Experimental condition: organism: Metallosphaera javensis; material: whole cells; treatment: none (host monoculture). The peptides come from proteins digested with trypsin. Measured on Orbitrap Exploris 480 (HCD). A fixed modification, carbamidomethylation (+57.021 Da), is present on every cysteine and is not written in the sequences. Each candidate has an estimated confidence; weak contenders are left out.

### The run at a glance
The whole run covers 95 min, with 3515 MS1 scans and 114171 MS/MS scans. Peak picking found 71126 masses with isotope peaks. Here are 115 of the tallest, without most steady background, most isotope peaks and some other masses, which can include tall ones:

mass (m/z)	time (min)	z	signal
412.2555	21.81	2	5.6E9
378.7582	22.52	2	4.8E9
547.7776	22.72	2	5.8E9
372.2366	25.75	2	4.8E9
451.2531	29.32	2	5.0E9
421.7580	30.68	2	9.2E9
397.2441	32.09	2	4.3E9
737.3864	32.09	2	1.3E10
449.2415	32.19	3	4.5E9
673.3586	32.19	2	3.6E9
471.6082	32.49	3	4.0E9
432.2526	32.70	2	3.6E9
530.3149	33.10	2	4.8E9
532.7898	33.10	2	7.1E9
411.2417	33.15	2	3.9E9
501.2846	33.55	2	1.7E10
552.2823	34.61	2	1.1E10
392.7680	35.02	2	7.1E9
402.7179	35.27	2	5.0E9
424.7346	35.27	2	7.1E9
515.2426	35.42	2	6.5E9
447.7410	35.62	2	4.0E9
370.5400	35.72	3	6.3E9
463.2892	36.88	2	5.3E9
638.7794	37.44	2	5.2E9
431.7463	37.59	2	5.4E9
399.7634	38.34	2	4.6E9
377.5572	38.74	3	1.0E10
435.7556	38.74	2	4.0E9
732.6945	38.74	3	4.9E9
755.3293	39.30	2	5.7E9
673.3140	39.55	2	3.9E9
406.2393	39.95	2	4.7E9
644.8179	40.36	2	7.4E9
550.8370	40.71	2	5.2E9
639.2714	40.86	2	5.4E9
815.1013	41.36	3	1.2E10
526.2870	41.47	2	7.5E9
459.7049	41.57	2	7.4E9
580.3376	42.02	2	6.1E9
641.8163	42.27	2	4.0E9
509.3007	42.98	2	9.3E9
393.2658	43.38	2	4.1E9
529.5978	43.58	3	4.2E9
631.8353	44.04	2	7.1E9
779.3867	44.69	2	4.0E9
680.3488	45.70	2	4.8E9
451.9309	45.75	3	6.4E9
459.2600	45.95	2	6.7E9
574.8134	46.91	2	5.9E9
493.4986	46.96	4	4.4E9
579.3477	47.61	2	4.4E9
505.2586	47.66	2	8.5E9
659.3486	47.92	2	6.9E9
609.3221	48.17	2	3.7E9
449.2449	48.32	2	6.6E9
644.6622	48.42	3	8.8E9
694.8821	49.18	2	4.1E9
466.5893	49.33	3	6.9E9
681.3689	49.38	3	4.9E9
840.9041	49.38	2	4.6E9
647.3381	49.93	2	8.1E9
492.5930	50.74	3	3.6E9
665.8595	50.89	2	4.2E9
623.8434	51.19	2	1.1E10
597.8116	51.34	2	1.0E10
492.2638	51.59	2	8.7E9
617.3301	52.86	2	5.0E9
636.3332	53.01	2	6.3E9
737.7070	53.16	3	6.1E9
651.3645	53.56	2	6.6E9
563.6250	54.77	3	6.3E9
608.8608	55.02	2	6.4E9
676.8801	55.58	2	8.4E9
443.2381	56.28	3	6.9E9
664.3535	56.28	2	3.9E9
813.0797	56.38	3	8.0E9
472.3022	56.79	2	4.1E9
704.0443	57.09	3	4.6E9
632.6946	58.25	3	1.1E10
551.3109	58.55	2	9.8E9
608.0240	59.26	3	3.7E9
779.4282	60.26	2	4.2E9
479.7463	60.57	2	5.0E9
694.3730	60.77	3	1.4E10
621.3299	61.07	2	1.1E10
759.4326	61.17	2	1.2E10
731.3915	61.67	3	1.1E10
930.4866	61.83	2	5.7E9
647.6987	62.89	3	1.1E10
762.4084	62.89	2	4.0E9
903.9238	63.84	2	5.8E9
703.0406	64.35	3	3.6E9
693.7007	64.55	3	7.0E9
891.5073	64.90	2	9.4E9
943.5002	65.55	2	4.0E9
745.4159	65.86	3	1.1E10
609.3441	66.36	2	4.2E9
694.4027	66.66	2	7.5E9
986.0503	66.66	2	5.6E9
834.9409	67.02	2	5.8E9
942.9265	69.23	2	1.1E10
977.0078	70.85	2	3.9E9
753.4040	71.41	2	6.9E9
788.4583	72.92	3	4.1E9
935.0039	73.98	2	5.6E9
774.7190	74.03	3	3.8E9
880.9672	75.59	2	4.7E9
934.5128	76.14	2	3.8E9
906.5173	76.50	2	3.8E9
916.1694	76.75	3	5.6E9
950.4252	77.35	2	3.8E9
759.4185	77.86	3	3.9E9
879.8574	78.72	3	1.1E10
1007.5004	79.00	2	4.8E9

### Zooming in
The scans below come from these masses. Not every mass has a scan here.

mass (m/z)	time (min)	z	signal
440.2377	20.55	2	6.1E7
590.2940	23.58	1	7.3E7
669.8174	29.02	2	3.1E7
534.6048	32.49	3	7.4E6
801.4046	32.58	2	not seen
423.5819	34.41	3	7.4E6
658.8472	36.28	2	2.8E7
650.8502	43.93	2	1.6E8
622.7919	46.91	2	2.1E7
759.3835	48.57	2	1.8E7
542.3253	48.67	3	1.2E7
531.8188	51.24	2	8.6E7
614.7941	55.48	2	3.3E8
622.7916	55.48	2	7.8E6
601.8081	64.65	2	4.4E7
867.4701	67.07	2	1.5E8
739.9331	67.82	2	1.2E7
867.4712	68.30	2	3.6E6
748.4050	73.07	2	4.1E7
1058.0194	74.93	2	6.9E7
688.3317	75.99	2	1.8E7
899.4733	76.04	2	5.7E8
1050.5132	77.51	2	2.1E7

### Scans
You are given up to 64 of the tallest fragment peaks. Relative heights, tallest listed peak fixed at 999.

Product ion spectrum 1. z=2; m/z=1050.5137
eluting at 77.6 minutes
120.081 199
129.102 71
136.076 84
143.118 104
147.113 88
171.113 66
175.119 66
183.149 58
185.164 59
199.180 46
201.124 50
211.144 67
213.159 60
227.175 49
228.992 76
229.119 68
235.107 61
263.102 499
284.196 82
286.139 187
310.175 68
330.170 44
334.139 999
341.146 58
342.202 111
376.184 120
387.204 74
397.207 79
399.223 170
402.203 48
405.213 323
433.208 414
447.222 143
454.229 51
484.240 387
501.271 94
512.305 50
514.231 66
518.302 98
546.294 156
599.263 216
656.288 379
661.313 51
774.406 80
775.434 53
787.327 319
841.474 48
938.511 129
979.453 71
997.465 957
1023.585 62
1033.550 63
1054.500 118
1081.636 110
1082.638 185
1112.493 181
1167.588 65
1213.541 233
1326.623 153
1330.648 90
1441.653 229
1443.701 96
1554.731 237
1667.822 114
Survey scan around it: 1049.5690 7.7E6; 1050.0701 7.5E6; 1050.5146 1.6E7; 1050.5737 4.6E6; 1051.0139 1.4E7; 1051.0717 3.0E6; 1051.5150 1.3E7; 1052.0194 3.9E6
Peptide: FDAIVLDLTDPIMGN(+0.98)SSYK 0.99
Fragment annotation:
  147.113 y1 +K
  310.175 y2 +Y
  397.207 y3 +S
  484.240 y4 +S
  599.263 y5 +N(+0.98)
  656.288 y6 +G
  787.327 y7 +M
  997.465 y9 +PI
  1112.493 y10 +D
  1213.541 y11 +T
  1326.623 y12 +L
  1441.653 y13 +D
  1554.731 y14 +L
  263.102 b2 +FD
  334.139 b3 +A
  447.222 b4 +I
  546.294 b5 +V
  774.406 b7 +LD
  129.102 y1-H2O
  979.453 y9-H2O
  235.107 a2
  183.149 internal PI-CO
  185.164 internal IV-CO
  201.124 internal LD-CO
  211.144 internal PI
  213.159 internal IV
  229.119 internal LD
  284.196 internal AIV
  342.202 internal LDL
  399.223 internal DAIV
  514.231 internal PIMGN(+0.98)
  120.081 immonium F
  136.076 immonium Y

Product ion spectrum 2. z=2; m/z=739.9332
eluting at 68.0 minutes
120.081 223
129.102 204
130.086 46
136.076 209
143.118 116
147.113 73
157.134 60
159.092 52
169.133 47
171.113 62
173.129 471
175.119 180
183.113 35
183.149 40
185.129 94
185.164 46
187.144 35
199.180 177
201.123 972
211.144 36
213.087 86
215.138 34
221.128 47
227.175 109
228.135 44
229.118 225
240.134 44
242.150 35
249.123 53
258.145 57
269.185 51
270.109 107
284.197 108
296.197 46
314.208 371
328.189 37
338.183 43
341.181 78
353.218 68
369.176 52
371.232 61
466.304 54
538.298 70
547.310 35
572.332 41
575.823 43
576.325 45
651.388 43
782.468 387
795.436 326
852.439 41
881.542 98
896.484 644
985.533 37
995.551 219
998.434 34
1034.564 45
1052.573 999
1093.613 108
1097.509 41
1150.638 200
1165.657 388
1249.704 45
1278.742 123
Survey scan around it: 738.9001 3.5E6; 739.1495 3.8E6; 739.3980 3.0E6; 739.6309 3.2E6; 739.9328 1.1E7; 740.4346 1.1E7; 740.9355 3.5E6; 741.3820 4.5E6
Peptide: SILLGVTGSISLYR 0.99
Fragment annotation:
  175.119 y1 +R
  338.183 y2 +Y
  538.298 y4 +SL
  651.388 y5 +I
  795.436 y7 +GS
  896.484 y8 +T
  995.551 y9 +V
  1052.573 y10 +G
  1165.657 y11 +L
  1278.742 y12 +L
  201.123 b2 +SI
  314.208 b3 +L
  1034.564 y10-H2O
  183.113 b2-H2O
  296.197 b3-H2O
  466.304 b5-H2O
  173.129 a2
  143.118 internal LG-CO
  171.113 internal LG
  199.180 internal IL-CO
  227.175 internal IL
  240.134 internal GVT-H2O
  258.145 internal GVT
  284.197 internal LLG
  371.232 internal LGVT
  136.076 immonium Y

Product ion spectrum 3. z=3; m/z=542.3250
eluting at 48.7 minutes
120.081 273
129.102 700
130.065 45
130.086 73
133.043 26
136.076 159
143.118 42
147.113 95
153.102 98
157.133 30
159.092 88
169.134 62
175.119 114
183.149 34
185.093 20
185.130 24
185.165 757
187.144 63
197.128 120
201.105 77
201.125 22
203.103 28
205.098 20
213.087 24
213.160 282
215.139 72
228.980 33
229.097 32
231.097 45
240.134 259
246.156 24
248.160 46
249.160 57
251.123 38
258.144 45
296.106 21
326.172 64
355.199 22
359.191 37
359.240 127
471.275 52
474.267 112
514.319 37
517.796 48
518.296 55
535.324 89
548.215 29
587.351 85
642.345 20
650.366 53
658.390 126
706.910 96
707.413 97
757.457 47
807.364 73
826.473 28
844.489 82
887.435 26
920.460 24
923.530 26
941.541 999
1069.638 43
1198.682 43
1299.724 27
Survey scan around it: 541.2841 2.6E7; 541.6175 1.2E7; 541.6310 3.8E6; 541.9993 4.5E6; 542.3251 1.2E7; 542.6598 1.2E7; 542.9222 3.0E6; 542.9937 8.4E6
Peptide: LVITEKPSVALDIAR 0.99
Fragment annotation:
  175.119 y1 +R
  246.156 y2 +A
  359.240 y3 +I
  474.267 y4 +D
  587.351 y5 +L
  658.390 y6 +A
  757.457 y7 +V
  844.489 y8 +S
  941.541 y9 +P
  471.275 y9^2
  1069.638 y10 +K
  535.324 y10^2
  1198.682 y11 +E
  1299.724 y12 +T
  650.366 y12^2
  706.910 y13^2 +I
  213.160 b2 +LV
  826.473 y8-H2O
  923.530 y9-H2O
  185.165 a2
  157.133 internal AL-CO
  185.093 internal PS
  185.130 internal AL
  187.144 internal IT-CO
  197.128 internal IT-H2O
  203.103 internal TE-CO
  213.087 internal TE-H2O
  215.139 internal IT
  231.097 internal TE
  240.134 internal EK-H2O
  258.144 internal EK
  355.199 internal EKP
  359.191 internal TEK
  707.413 y13^2 M+1

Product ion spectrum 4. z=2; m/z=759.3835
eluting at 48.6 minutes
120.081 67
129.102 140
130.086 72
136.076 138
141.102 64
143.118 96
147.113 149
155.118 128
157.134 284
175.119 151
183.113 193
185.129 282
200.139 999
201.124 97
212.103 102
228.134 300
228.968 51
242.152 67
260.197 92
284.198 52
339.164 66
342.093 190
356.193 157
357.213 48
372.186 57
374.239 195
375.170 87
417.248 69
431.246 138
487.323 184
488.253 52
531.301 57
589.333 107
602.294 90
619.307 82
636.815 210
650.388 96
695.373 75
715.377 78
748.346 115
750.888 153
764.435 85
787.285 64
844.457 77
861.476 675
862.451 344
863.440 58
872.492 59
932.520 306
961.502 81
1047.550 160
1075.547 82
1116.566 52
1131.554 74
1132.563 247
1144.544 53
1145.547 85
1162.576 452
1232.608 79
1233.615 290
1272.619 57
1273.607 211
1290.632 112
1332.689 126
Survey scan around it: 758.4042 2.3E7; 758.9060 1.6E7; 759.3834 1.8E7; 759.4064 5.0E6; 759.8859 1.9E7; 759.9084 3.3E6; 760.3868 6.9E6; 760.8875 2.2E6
Peptide: NLQDDAPNYLNLK 0.99
Fragment annotation:
  147.113 y1 +K
  260.197 y2 +L
  374.239 y3 +N
  487.323 y4 +L
  650.388 y5 +Y
  764.435 y6 +N
  861.476 y7 +P
  431.246 y7^2
  932.520 y8 +A
  1047.550 y9 +D
  1162.576 y10 +D
  1290.632 y11 +Q
  228.134 b2 +NL
  356.193 b3 +Q
  129.102 y1-H2O
  130.086 y1-NH3
  357.213 y3-NH3
  844.457 y7-NH3
  1145.547 y10-NH3
  1272.619 y11-H2O
  1273.607 y11-NH3
  636.815 y11-H2O^2
  339.164 b3-NH3
  200.139 a2
  212.103 internal PN
  242.152 internal LQ
  375.170 internal PNY
  488.253 internal PNYL
  602.294 internal PNYLN
  715.377 internal PNYLNL
  136.076 immonium Y

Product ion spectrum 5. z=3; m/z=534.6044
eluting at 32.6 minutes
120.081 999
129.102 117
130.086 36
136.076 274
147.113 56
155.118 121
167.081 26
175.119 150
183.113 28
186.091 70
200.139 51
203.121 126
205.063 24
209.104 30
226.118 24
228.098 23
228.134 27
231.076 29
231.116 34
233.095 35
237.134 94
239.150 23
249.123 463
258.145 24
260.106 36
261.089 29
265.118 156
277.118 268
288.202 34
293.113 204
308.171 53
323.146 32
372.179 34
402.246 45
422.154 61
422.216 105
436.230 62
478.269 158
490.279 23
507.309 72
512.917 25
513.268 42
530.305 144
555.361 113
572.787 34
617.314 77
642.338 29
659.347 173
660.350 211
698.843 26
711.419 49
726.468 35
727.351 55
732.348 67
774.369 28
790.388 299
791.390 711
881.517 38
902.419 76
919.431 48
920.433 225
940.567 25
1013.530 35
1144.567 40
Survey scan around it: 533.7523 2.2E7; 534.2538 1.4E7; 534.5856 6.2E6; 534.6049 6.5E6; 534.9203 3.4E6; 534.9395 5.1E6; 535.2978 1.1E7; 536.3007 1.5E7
Peptide: VMQVMGETHTVIEK 0.90
Fragment annotation:
  147.113 y1 +K
  1013.530 y9
  1144.567 y10 +M
  572.787 y10^2
  231.116 b2 +VM
  129.102 y1-H2O
  130.086 y1-NH3
  258.145 y2-H2O
  203.121 a2
Further peaks fit a co-eluting peptide: FEMEQNLR, 2+, precursor 533.75. Ions: y1 175.119, b2 277.118, y2 288.202, y3 402.246, y4 530.305, y5 659.347, y6 790.388, y7 919.431

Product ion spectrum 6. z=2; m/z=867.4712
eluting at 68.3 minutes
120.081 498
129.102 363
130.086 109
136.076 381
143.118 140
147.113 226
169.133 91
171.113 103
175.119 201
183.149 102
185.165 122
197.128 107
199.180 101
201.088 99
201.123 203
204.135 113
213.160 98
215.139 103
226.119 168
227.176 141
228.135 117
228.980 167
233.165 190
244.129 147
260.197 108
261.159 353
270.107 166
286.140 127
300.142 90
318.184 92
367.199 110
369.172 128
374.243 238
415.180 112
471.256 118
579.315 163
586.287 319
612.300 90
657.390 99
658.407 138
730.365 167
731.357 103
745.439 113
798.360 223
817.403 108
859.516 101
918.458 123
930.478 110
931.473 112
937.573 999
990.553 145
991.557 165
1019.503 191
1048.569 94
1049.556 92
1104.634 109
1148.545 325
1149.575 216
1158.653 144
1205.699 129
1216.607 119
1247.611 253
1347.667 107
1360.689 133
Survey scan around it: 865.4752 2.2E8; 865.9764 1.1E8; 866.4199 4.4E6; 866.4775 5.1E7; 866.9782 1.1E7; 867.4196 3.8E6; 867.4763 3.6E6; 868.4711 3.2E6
Peptide: FLLLVETTSPSED(+14.02)LR 0.55; alternatively FLLLVETTSPSE(+14.02)DLR 0.30
Same sequence; the site is what is uncertain.
Fragment annotation (best match):
  175.119 y1 +R
  730.365 y6
  817.403 y7 +S
  918.458 y8 +T
  1019.503 y9 +T
  1148.545 y10 +E
  1247.611 y11 +V
  1360.689 y12 +L
  261.159 b2 +FL
  374.243 b3 +L
  233.165 a2
  286.140 internal TSP
  120.081 immonium F

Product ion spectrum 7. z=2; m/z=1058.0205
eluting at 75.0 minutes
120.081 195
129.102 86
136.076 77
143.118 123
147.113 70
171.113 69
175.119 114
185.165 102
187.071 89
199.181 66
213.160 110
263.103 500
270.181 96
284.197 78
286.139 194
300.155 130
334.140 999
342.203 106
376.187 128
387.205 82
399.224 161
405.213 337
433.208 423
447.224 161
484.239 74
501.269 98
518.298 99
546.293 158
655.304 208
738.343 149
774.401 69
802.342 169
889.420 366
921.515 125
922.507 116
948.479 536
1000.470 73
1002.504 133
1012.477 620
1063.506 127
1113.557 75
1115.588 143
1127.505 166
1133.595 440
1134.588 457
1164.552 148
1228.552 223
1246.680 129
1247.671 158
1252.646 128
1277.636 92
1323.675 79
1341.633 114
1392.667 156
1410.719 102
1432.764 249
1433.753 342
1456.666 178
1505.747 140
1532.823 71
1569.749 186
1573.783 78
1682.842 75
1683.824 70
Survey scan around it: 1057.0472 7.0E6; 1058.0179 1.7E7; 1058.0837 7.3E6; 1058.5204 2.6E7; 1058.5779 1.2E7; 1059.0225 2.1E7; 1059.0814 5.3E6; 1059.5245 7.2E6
Compared with scan 1, this peptide measures about 15.01 Da heavier. Recurring here: scan 1's b2, b3, b4, b5, b7, y1 and y4. Shifted by that mass: that scan's y7 to 802.342, y9 to 1012.477, y10 to 1127.505, y11 to 1228.552, y12 to 1341.633.
Peptide: FDAIVLDLTDPIM(+15.99)GNSSYK 0.99
Fragment annotation:
  147.113 y1 +K
  484.239 y4 +SSY
  655.304 y6 +GN
  802.342 y7 +M(+15.99)
  1012.477 y9 +PI
  1127.505 y10 +D
  1228.552 y11 +T
  1341.633 y12 +L
  1456.666 y13 +D
  1569.749 y14 +L
  263.103 b2 +FD
  334.140 b3 +A
  447.224 b4 +I
  546.293 b5 +V
  774.401 b7 +LD
  129.102 y1-H2O
  738.343 y7-CH4SO
  948.479 y9-CH4SO
  1063.506 y10-CH4SO
  1164.552 y11-CH4SO
  1277.636 y12-CH4SO
  1392.667 y13-CH4SO
  1505.747 y14-CH4SO
  518.298 a5
  284.197 internal AIV
  300.155 internal DAI
  342.203 internal LDL
  399.224 internal DAIV
  120.081 immonium F
  136.076 immonium Y
Further peaks fit a co-eluting peptide: VLGVNTVWLPDGSVQYVIR, 2+, precursor 1058.08. Ions: y1 175.119, b2 213.160, b3 270.181, y8 921.515, y10 1133.595, y11 1246.680, y12 1432.764

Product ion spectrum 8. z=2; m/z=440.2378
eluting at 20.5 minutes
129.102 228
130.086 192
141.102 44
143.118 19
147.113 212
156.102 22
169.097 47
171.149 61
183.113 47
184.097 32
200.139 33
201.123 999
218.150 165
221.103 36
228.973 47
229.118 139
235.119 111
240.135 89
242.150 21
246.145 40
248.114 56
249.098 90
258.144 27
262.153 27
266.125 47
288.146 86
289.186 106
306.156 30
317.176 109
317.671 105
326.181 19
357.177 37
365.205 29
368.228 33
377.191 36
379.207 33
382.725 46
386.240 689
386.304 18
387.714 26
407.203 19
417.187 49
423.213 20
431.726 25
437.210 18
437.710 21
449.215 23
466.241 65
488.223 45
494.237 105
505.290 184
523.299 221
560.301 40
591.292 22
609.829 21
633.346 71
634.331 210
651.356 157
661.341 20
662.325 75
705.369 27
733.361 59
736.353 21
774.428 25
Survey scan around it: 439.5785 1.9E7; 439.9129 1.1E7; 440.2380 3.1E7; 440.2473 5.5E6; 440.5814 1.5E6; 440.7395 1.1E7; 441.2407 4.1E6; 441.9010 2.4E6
Peptide: DLQHPAAK 0.99
Fragment annotation:
  147.113 y1 +K
  218.150 y2 +A
  289.186 y3 +A
  386.240 y4 +P
  523.299 y5 +H
  262.153 y5^2
  651.356 y6 +Q
  326.181 y6^2
  382.725 y7^2 +L
  229.118 b2 +DL
  357.177 b3 +Q
  494.237 b4 +H
  591.292 b5 +P
  662.325 b6 +A
  733.361 b7 +A
  129.102 y1-H2O
  130.086 y1-NH3
  200.139 y2-H2O
  368.228 y4-H2O
  634.331 y6-NH3
  317.671 y6-NH3^2
  201.123 a2
  466.241 a4
  705.369 a7
  431.726 precursor-NH3^2
  141.102 internal PA-CO
  169.097 internal PA
  235.119 internal HP
  240.135 internal PAA
  242.150 internal LQ
  266.125 internal QH
  306.156 internal HPA
  377.191 internal HPAA
  379.207 internal LQH

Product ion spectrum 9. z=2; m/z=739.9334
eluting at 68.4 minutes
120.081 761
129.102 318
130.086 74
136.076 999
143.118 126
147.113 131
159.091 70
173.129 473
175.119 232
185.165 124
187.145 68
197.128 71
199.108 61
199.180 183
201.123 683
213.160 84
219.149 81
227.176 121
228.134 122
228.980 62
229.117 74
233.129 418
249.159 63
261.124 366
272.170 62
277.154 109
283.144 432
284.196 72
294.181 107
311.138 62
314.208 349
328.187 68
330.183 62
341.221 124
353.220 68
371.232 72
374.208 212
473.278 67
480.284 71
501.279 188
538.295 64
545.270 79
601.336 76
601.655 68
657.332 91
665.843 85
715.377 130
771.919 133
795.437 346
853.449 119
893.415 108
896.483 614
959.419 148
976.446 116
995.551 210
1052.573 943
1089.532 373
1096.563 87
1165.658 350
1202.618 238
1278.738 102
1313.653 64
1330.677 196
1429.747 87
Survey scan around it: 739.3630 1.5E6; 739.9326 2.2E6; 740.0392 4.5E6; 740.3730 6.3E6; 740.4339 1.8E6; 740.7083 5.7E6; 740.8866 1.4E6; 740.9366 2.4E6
The same precursor as scan 2 and at about the same time. Shared peaks include that scan's y1, y4, y7, y8, y9, y10, y11 and y12.
Peptide: SILLGVTGSISLYR 0.99
Fragment annotation:
  175.119 y1 +R
  538.295 y4 +SLY
  795.437 y7 +GSI
  896.483 y8 +T
  995.551 y9 +V
  1052.573 y10 +G
  1165.658 y11 +L
  1278.738 y12 +L
  201.123 b2 +SI
  314.208 b3 +L
  173.129 a2
  199.180 internal IL-CO
  227.176 internal IL
  249.159 internal LY-CO
  277.154 internal LY
  284.196 internal LLG
  371.232 internal LGVT
  136.076 immonium Y

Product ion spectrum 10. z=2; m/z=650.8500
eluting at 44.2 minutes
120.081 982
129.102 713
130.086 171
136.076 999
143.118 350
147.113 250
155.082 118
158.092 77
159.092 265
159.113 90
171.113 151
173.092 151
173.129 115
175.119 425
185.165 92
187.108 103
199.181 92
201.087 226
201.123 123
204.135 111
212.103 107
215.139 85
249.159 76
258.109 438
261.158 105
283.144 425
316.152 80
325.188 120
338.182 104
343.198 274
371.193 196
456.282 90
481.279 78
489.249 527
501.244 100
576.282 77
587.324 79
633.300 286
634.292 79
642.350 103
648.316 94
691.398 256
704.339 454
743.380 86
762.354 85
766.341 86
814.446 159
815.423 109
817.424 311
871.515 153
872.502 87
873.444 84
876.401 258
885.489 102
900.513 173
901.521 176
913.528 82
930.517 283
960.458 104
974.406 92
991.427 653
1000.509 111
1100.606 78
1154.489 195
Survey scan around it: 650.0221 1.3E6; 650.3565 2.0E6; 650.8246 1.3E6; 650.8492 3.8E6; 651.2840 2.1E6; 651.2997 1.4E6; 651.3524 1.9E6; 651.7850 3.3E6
Peptide: AEGILIAGSPGMGK 0.99
Fragment annotation:
  147.113 y1 +K
  204.135 y2 +G
  489.249 y5 +PGM
  576.282 y6 +S
  633.300 y7 +G
  704.339 y8 +A
  817.424 y9 +I
  930.517 y10 +L
  1100.606 y12 +GI
  201.087 b2 +AE
  258.109 b3 +G
  371.193 b4 +I
  129.102 y1-H2O
  130.086 y1-NH3
  187.108 y2-NH3
  173.092 a2
  343.198 a4
Further peaks fit a co-eluting peptide: FYDNNFYYR, 2+, precursor 651.28. Ions: y1 175.119, y2 338.182, y3 501.244, y4 648.316, y5 762.354, y6 876.401, y7 991.427, y8 1154.489

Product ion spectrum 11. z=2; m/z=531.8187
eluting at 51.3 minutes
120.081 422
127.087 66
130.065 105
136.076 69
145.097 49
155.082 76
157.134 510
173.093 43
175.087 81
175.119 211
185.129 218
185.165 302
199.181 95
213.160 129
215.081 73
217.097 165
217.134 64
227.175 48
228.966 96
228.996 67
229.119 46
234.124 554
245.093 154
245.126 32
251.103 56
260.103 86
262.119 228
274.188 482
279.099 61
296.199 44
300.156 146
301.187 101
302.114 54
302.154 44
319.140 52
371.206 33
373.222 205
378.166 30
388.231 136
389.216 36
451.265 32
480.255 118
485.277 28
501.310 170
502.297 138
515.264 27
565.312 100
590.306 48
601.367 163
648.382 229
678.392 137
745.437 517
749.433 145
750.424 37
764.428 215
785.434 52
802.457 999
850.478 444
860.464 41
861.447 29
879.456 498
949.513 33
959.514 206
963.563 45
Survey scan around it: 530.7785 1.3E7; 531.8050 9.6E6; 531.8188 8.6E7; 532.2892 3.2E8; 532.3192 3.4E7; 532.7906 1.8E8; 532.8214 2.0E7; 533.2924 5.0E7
Peptide: VLTALNYLR 0.99
Fragment annotation:
  175.119 y1 +R
  451.265 y3 +YL
  565.312 y4 +N
  678.392 y5 +L
  749.433 y6 +A
  850.478 y7 +T
  963.563 y8 +L
  213.160 b2 +VL
  296.199 b3-H2O
  185.165 a2
  136.076 immonium Y
Further peaks fit a co-eluting peptide: NFGPFINVR, 2+, precursor 532.29. Ions: b2 262.119, y2 274.188, b3 319.140, y3 388.231, y5 648.382, y6 745.437, y7 802.457

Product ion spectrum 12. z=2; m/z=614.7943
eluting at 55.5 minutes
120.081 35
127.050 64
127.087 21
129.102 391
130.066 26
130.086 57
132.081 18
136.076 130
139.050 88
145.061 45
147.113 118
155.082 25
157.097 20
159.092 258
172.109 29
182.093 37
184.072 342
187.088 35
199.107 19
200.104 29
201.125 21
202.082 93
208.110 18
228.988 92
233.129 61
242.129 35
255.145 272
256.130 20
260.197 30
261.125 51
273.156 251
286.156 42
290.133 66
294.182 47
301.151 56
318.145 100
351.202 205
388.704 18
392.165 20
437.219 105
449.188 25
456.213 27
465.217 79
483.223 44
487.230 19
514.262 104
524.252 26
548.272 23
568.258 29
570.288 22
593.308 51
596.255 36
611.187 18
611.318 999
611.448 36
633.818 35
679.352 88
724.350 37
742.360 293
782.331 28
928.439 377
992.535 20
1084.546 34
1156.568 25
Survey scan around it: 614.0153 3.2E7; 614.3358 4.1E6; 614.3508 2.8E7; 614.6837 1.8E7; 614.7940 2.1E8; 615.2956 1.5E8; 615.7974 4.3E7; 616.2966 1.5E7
Peptide: GSGVWMPYGFK 0.99
Fragment annotation:
  147.113 y1 +K
  294.182 y2 +F
  351.202 y3 +G
  514.262 y4 +Y
  611.318 y5 +P
  742.360 y6 +M
  928.439 y7 +W
  145.061 b2 +GS
  202.082 b3 +G
  301.151 b4 +V
  487.230 b5 +W
  129.102 y1-H2O
  130.086 y1-NH3
  456.213 y7-NH3^2
  127.050 b2-H2O
  184.072 b3-H2O
  273.156 a4
  157.097 internal GV
  233.129 internal PY-CO
  261.125 internal PY
  286.156 internal VW
  318.145 internal PYG
  392.165 internal MPY
  449.188 internal MPYG
  120.081 immonium F
  136.076 immonium Y
  159.092 immonium W

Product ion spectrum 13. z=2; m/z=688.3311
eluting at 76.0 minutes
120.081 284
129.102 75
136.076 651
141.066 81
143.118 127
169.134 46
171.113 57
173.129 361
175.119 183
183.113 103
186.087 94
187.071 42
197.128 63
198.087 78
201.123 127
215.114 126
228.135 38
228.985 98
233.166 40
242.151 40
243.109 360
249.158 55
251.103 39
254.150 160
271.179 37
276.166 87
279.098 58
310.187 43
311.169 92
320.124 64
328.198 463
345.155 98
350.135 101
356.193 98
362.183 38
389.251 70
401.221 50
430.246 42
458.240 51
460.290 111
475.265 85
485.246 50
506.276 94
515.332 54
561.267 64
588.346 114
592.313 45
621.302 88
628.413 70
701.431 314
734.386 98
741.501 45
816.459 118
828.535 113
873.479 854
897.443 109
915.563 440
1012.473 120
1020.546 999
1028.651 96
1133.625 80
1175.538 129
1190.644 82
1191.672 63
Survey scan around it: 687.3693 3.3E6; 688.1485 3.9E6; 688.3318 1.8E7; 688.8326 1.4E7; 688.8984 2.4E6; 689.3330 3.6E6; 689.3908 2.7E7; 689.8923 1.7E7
Peptide: SLYDYLDSIMR 0.95
Fragment annotation:
  175.119 y1 +R
  506.276 y4 +SIM
  621.302 y5 +D
  734.386 y6 +L
  897.443 y7 +Y
  1012.473 y8 +D
  1175.538 y9 +Y
  201.123 b2 +SL
  183.113 b2-H2O
  173.129 a2
  136.076 immonium Y

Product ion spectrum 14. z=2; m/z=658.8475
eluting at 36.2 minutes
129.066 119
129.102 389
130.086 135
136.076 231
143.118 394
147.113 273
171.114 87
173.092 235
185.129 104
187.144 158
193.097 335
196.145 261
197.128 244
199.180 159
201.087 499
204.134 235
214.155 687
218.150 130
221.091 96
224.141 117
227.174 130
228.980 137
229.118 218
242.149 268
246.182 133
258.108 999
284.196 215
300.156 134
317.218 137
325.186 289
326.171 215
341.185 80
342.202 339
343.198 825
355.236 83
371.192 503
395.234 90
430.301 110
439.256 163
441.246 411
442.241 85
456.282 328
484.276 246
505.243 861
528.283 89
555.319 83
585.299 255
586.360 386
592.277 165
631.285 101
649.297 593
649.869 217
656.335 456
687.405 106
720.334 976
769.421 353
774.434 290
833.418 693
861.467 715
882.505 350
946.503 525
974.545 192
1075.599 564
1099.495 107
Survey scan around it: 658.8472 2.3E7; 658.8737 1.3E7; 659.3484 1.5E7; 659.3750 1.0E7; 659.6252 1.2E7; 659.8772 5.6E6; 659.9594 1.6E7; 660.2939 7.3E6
Relative to scan 10, this peptide measures about 15.99 Da heavier. Recurring here: that scan's b2, b3, b4, y1 and y2. Shifted by that mass: scan 10's y5 to 505.243, y6 to 592.277, y7 to 649.297, y8 to 720.334, y9 to 833.418.
Peptide: AEGILIAGSPGM(+15.99)GK 0.99
Fragment annotation:
  147.113 y1 +K
  204.134 y2 +G
  505.243 y5 +PGM(+15.99)
  592.277 y6 +S
  649.297 y7 +G
  720.334 y8 +A
  833.418 y9 +I
  946.503 y10 +L
  201.087 b2 +AE
  258.108 b3 +G
  371.192 b4 +I
  484.276 b5 +L
  129.102 y1-H2O
  130.086 y1-NH3
  441.246 y5-CH4SO
  585.299 y7-CH4SO
  631.285 y7-H2O
  656.335 y8-CH4SO
  769.421 y9-CH4SO
  882.505 y10-CH4SO
  173.092 a2
  343.198 a4
  456.282 a5
  242.149 internal IAG
  284.196 internal GIL
  300.156 internal EGI
  355.236 internal LIAG

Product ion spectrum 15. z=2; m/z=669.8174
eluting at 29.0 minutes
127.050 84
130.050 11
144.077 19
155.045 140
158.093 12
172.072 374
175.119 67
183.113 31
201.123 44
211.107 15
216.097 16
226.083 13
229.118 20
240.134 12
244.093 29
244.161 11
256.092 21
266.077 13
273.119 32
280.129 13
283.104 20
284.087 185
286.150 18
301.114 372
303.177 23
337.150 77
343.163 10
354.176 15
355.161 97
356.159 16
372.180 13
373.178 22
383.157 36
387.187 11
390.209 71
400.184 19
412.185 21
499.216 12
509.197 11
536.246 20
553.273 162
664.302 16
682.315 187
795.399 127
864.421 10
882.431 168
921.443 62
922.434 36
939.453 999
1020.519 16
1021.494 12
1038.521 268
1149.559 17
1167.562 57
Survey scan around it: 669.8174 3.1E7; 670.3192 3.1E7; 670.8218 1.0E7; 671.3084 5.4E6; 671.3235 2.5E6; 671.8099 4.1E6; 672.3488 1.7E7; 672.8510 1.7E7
Peptide: GNEVGSLEYSQR 0.99
Fragment annotation:
  175.119 y1 +R
  303.177 y2 +Q
  390.209 y3 +S
  553.273 y4 +Y
  682.315 y5 +E
  795.399 y6 +L
  882.431 y7 +S
  939.453 y8 +G
  1038.521 y9 +V
  1167.562 y10 +E
  172.072 b2 +GN
  301.114 b3 +E
  400.184 b4 +V
  158.093 y1-NH3
  286.150 y2-NH3
  536.246 y4-NH3
  664.302 y5-H2O
  864.421 y7-H2O
  921.443 y8-H2O
  922.434 y8-NH3
  1020.519 y9-H2O
  1021.494 y9-NH3
  1149.559 y10-H2O
  155.045 b2-NH3
  283.104 b3-H2O
  284.087 b3-NH3
  383.157 b4-NH3
  144.077 a2
  273.119 a3
  183.113 internal SL-H2O
  201.123 internal SL
  211.107 internal EV-H2O
  216.097 internal SQ
  226.083 internal NE-H2O
  229.118 internal EV
  244.093 internal NE
  343.163 internal NEV
  387.187 internal GSLE

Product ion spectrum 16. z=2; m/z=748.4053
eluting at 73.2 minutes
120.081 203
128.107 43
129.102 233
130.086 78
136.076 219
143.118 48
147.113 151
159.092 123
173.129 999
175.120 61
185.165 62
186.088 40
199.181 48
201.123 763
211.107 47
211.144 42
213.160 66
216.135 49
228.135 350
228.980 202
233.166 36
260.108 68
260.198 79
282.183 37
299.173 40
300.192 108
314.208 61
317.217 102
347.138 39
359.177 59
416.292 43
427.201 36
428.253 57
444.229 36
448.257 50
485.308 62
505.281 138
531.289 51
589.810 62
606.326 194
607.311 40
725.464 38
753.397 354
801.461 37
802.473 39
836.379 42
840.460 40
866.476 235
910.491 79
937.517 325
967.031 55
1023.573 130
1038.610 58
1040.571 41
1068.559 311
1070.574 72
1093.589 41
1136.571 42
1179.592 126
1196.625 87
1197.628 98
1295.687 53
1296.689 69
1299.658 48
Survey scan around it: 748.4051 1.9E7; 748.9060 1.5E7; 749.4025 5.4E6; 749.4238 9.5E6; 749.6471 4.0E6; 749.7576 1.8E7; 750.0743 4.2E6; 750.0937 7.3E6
Peptide: SIVQMAIFTGGMLK 0.99
Fragment annotation:
  147.113 y1 +K
  260.198 y2 +L
  448.257 y4 +GM
  505.281 y5 +G
  606.326 y6 +T
  753.397 y7 +F
  866.476 y8 +I
  937.517 y9 +A
  1068.559 y10 +M
  1196.625 y11 +Q
  1295.687 y12 +V
  201.123 b2 +SI
  300.192 b3 +V
  428.253 b4 +Q
  129.102 y1-H2O
  130.086 y1-NH3
  1179.592 y11-NH3
  589.810 y11-H2O^2
  282.183 b3-H2O
  173.129 a2
  185.165 internal IV-CO
  213.160 internal IV
  228.135 internal VQ
  260.108 internal QM
  347.138 internal TGGM
  359.177 internal VQM
  444.229 internal QMAI
  120.081 immonium F
  1197.628 y11 M+1
  1296.689 y12 M+1

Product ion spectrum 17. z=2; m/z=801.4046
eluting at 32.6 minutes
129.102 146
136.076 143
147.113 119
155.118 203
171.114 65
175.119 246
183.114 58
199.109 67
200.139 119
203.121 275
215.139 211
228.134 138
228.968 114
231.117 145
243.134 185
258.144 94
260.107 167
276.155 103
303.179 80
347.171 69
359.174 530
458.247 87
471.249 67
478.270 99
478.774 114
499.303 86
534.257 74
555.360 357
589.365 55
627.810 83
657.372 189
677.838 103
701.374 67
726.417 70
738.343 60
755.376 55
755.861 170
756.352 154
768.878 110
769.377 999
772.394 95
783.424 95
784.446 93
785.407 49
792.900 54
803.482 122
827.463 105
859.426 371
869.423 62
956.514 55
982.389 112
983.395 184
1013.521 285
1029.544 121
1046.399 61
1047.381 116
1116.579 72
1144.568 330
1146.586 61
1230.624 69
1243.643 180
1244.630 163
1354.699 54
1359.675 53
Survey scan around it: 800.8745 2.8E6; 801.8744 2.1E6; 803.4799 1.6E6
The same neutral mass as scan 5, in a different charge state and at about the same time. Recurring here: that scan's b2, y1, y9 and y10.
Peptide: VMQVMGETHTVIEK 0.99
Fragment annotation:
  147.113 y1 +K
  276.155 y2 +E
  589.365 y5 +TVI
  726.417 y6 +H
  827.463 y7 +T
  956.514 y8 +E
  1013.521 y9 +G
  1144.568 y10 +M
  1243.643 y11 +V
  231.117 b2 +VM
  359.174 b3 +Q
  458.247 b4 +V
  129.102 y1-H2O
  258.144 y2-H2O
  677.838 y12-NH3^2
  203.121 a2
  792.900 precursor-NH3^2

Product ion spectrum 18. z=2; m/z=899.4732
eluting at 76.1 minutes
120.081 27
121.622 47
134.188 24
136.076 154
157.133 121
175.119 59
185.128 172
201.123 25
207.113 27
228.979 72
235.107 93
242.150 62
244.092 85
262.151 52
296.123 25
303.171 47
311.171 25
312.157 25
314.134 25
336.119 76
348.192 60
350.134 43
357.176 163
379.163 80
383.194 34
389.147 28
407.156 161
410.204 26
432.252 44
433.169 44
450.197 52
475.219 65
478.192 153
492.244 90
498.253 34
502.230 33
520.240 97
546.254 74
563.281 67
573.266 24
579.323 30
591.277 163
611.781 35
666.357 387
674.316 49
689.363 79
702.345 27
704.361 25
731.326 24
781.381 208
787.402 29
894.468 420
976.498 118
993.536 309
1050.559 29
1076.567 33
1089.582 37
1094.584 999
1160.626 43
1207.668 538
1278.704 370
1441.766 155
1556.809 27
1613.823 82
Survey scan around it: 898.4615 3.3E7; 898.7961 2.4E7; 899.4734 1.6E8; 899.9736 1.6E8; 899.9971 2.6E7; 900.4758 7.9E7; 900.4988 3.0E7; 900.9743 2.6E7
Peptide: LAGDYAITVLDSFGISR 0.99
Fragment annotation:
  175.119 y1 +R
  262.151 y2 +S
  432.252 y4 +GI
  579.323 y5 +F
  666.357 y6 +S
  781.381 y7 +D
  894.468 y8 +L
  993.536 y9 +V
  1094.584 y10 +T
  1207.668 y11 +I
  1278.704 y12 +A
  1441.766 y13 +Y
  1613.823 y15 +GD
  185.128 b2 +LA
  242.150 b3 +G
  357.176 b4 +D
  520.240 b5 +Y
  591.277 b6 +A
  704.361 b7 +I
  1076.567 y10-H2O
  502.230 b5-H2O
  573.266 b6-H2O
  787.402 b8-H2O
  157.133 a2
  492.244 a5
  563.281 a6
  201.123 internal TV
  207.113 internal YA-CO
  235.107 internal YA
  244.092 internal AGD
  336.119 internal GDY
  348.192 internal YAI
  350.134 internal DYA
  407.156 internal AGDY
  120.081 immonium F
  136.076 immonium Y

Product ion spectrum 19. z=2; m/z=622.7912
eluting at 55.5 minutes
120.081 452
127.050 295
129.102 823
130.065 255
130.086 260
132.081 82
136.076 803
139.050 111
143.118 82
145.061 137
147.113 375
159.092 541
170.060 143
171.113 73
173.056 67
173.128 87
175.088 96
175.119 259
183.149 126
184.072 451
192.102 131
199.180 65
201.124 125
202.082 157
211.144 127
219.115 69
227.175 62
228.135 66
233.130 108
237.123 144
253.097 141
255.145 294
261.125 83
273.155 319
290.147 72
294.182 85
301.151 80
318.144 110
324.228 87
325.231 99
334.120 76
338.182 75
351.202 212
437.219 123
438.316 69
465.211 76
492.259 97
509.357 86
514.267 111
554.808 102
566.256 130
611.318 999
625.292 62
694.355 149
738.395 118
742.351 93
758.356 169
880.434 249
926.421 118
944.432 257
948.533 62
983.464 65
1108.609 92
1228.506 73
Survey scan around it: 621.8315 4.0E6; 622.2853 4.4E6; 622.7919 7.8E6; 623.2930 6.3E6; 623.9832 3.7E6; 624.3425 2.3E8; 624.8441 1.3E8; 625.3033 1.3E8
Relative to scan 12, this peptide measures about 15.99 Da heavier. Recurring here: that scan's b2, b3, b4, y1, y2, y3, y4 and y5. Shifted by that mass: scan 12's y6 to 758.356, y7 to 944.432.
Peptide: GSGVWM(+15.99)PYGFK 0.99
Fragment annotation:
  147.113 y1 +K
  294.182 y2 +F
  351.202 y3 +G
  514.267 y4 +Y
  611.318 y5 +P
  758.356 y6 +M(+15.99)
  944.432 y7 +W
  145.061 b2 +GS
  202.082 b3 +G
  301.151 b4 +V
  129.102 y1-H2O
  130.086 y1-NH3
  694.355 y6-CH4SO
  880.434 y7-CH4SO
  127.050 b2-H2O
  184.072 b3-H2O
  273.155 a4
  233.130 internal PY-CO
  261.125 internal PY
  318.144 internal PYG
  334.120 internal WM(+15.99)
  465.211 internal PYGF
  120.081 immonium F
  136.076 immonium Y
  159.092 immonium W

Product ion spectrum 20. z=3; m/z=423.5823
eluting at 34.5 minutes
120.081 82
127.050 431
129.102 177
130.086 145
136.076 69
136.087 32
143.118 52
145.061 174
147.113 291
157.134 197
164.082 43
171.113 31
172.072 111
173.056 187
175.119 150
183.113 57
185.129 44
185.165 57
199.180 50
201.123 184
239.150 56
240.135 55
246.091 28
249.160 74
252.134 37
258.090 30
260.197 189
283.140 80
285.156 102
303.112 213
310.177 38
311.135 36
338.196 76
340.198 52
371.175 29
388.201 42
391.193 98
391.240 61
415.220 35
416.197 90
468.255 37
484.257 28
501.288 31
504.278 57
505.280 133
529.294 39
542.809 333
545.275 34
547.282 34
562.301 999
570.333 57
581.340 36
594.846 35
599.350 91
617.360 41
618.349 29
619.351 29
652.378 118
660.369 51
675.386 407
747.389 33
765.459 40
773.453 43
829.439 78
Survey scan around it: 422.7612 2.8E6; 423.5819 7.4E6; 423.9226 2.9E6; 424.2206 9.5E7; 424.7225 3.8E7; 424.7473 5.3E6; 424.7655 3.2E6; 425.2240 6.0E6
Peptide: ALVRPDIVTER 0.99
Fragment annotation:
  175.119 y1 +R
  504.278 y4 +VTE
  617.360 y5 +I
  829.439 y7 +PD
  415.220 y7^2
  542.809 y9^2 +VR
  599.350 y10^2 +L
  185.129 b2 +AL
  652.378 b6
  765.459 b7 +I
  157.134 a2

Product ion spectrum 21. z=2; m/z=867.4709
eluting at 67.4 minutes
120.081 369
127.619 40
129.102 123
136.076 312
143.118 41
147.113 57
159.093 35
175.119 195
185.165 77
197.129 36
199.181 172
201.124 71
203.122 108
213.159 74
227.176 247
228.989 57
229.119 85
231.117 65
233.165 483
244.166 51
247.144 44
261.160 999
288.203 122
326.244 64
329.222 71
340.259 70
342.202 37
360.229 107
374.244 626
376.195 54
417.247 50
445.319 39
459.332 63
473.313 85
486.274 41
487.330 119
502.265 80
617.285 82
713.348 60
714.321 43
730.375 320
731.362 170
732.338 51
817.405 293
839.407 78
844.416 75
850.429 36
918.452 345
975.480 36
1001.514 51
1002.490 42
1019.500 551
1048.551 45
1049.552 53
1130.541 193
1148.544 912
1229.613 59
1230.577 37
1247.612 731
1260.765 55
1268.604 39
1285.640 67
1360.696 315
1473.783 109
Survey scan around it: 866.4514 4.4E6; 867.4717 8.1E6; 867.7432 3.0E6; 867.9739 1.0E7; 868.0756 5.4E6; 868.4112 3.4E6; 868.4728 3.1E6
Peptide: unassigned

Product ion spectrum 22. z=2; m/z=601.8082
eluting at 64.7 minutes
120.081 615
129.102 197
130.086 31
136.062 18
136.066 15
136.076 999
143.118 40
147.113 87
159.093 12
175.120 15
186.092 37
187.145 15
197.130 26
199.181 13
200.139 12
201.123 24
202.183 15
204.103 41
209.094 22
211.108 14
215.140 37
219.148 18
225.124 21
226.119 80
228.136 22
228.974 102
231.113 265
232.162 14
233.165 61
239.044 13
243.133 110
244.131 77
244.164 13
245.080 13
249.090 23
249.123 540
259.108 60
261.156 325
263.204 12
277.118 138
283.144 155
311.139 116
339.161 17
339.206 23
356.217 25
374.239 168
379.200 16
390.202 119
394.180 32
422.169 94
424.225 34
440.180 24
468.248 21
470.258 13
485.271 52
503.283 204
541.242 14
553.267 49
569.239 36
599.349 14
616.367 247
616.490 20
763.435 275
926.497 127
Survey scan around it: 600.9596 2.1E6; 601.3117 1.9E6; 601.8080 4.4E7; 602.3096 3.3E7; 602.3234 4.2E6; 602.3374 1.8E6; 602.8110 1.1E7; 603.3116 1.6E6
Peptide: EFYFLELNK 0.90; alternatively EFYFLEINK 0.10
The sequence fits with Ile and with Leu.
Fragment annotation (best match):
  147.113 y1 +K
  261.156 y2 +N
  374.239 y3 +L
  503.283 y4 +E
  616.367 y5 +L
  763.435 y6 +F
  926.497 y7 +Y
  277.118 b2 +EF
  440.180 b3 +Y
  129.102 y1-H2O
  130.086 y1-NH3
  244.131 y2-NH3
  485.271 y4-H2O
  259.108 b2-H2O
  422.169 b3-H2O
  569.239 b4-H2O
  249.123 a2
  200.139 internal LN-CO
  215.140 internal LE-CO
  225.124 internal LE-H2O
  228.136 internal LN
  243.133 internal LE
  283.144 internal FY-CO
  311.139 internal FY
  356.217 internal LEL
  390.202 internal FLE
  424.225 internal YFL
  470.258 internal LELN
  553.267 internal YFLE
  120.081 immonium F
  136.076 immonium Y

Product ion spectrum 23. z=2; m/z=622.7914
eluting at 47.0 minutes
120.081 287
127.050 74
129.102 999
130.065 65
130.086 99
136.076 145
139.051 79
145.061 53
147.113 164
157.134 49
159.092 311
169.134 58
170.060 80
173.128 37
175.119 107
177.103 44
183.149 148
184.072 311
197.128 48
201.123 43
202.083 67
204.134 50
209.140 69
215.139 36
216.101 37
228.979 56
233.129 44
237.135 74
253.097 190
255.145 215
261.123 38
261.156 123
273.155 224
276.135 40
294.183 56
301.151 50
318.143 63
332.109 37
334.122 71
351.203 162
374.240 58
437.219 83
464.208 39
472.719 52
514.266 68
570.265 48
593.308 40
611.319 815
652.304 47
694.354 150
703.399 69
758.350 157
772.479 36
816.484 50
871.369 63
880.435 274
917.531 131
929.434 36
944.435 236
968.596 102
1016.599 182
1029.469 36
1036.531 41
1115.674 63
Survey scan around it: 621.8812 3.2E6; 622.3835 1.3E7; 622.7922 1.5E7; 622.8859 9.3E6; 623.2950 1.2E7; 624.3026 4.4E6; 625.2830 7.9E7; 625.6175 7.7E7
Same precursor as scan 19, but 9 min earlier. Recurring here: scan 19's b4, y1, y2, y3, y4, y5, y6 and y7.
Peptide: GSGVWM(+15.99)PYGFK 0.99
Fragment annotation:
  147.113 y1 +K
  294.183 y2 +F
  351.203 y3 +G
  514.266 y4 +Y
  611.319 y5 +P
  758.350 y6 +M(+15.99)
  944.435 y7 +W
  472.719 y7^2
  145.061 b2 +GS
  202.083 b3 +G
  301.151 b4 +V
  129.102 y1-H2O
  130.086 y1-NH3
  694.354 y6-CH4SO
  880.435 y7-CH4SO
  464.208 y7-NH3^2
  1036.531 y9-CH4SO
  127.050 b2-H2O
  184.072 b3-H2O
  570.265 b6-CH4SO
  273.155 a4
  233.129 internal PY-CO
  261.123 internal PY
  318.143 internal PYG
  334.122 internal WM(+15.99)
  120.081 immonium F
  136.076 immonium Y
  159.092 immonium W

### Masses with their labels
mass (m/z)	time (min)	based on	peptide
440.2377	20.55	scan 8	DLQHPAAK
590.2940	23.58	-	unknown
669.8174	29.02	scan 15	GNEVGSLEYSQR
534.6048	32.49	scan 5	VMQVMGETHTVIEK
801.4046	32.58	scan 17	VMQVMGETHTVIEK
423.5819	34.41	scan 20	ALVRPDIVTER
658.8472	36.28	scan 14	AEGILIAGSPGM(+15.99)GK
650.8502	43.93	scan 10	AEGILIAGSPGMGK
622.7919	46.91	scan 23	GSGVWM(+15.99)PYGFK
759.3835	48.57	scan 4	NLQDDAPNYLNLK
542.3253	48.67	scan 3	LVITEKPSVALDIAR
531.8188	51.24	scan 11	VLTALNYLR
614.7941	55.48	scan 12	GSGVWMPYGFK
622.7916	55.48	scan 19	GSGVWM(+15.99)PYGFK
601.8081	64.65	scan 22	EFYFLELNK
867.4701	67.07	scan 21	unknown
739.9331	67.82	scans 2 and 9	SILLGVTGSISLYR
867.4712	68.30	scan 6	FLLLVETTSPSED(+14.02)LR (site uncertain)
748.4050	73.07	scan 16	SIVQMAIFTGGMLK
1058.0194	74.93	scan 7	FDAIVLDLTDPIM(+15.99)GNSSYK
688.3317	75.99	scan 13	SLYDYLDSIMR
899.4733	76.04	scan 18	LAGDYAITVLDSFGISR
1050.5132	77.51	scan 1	FDAIVLDLTDPIMGN(+0.98)SSYK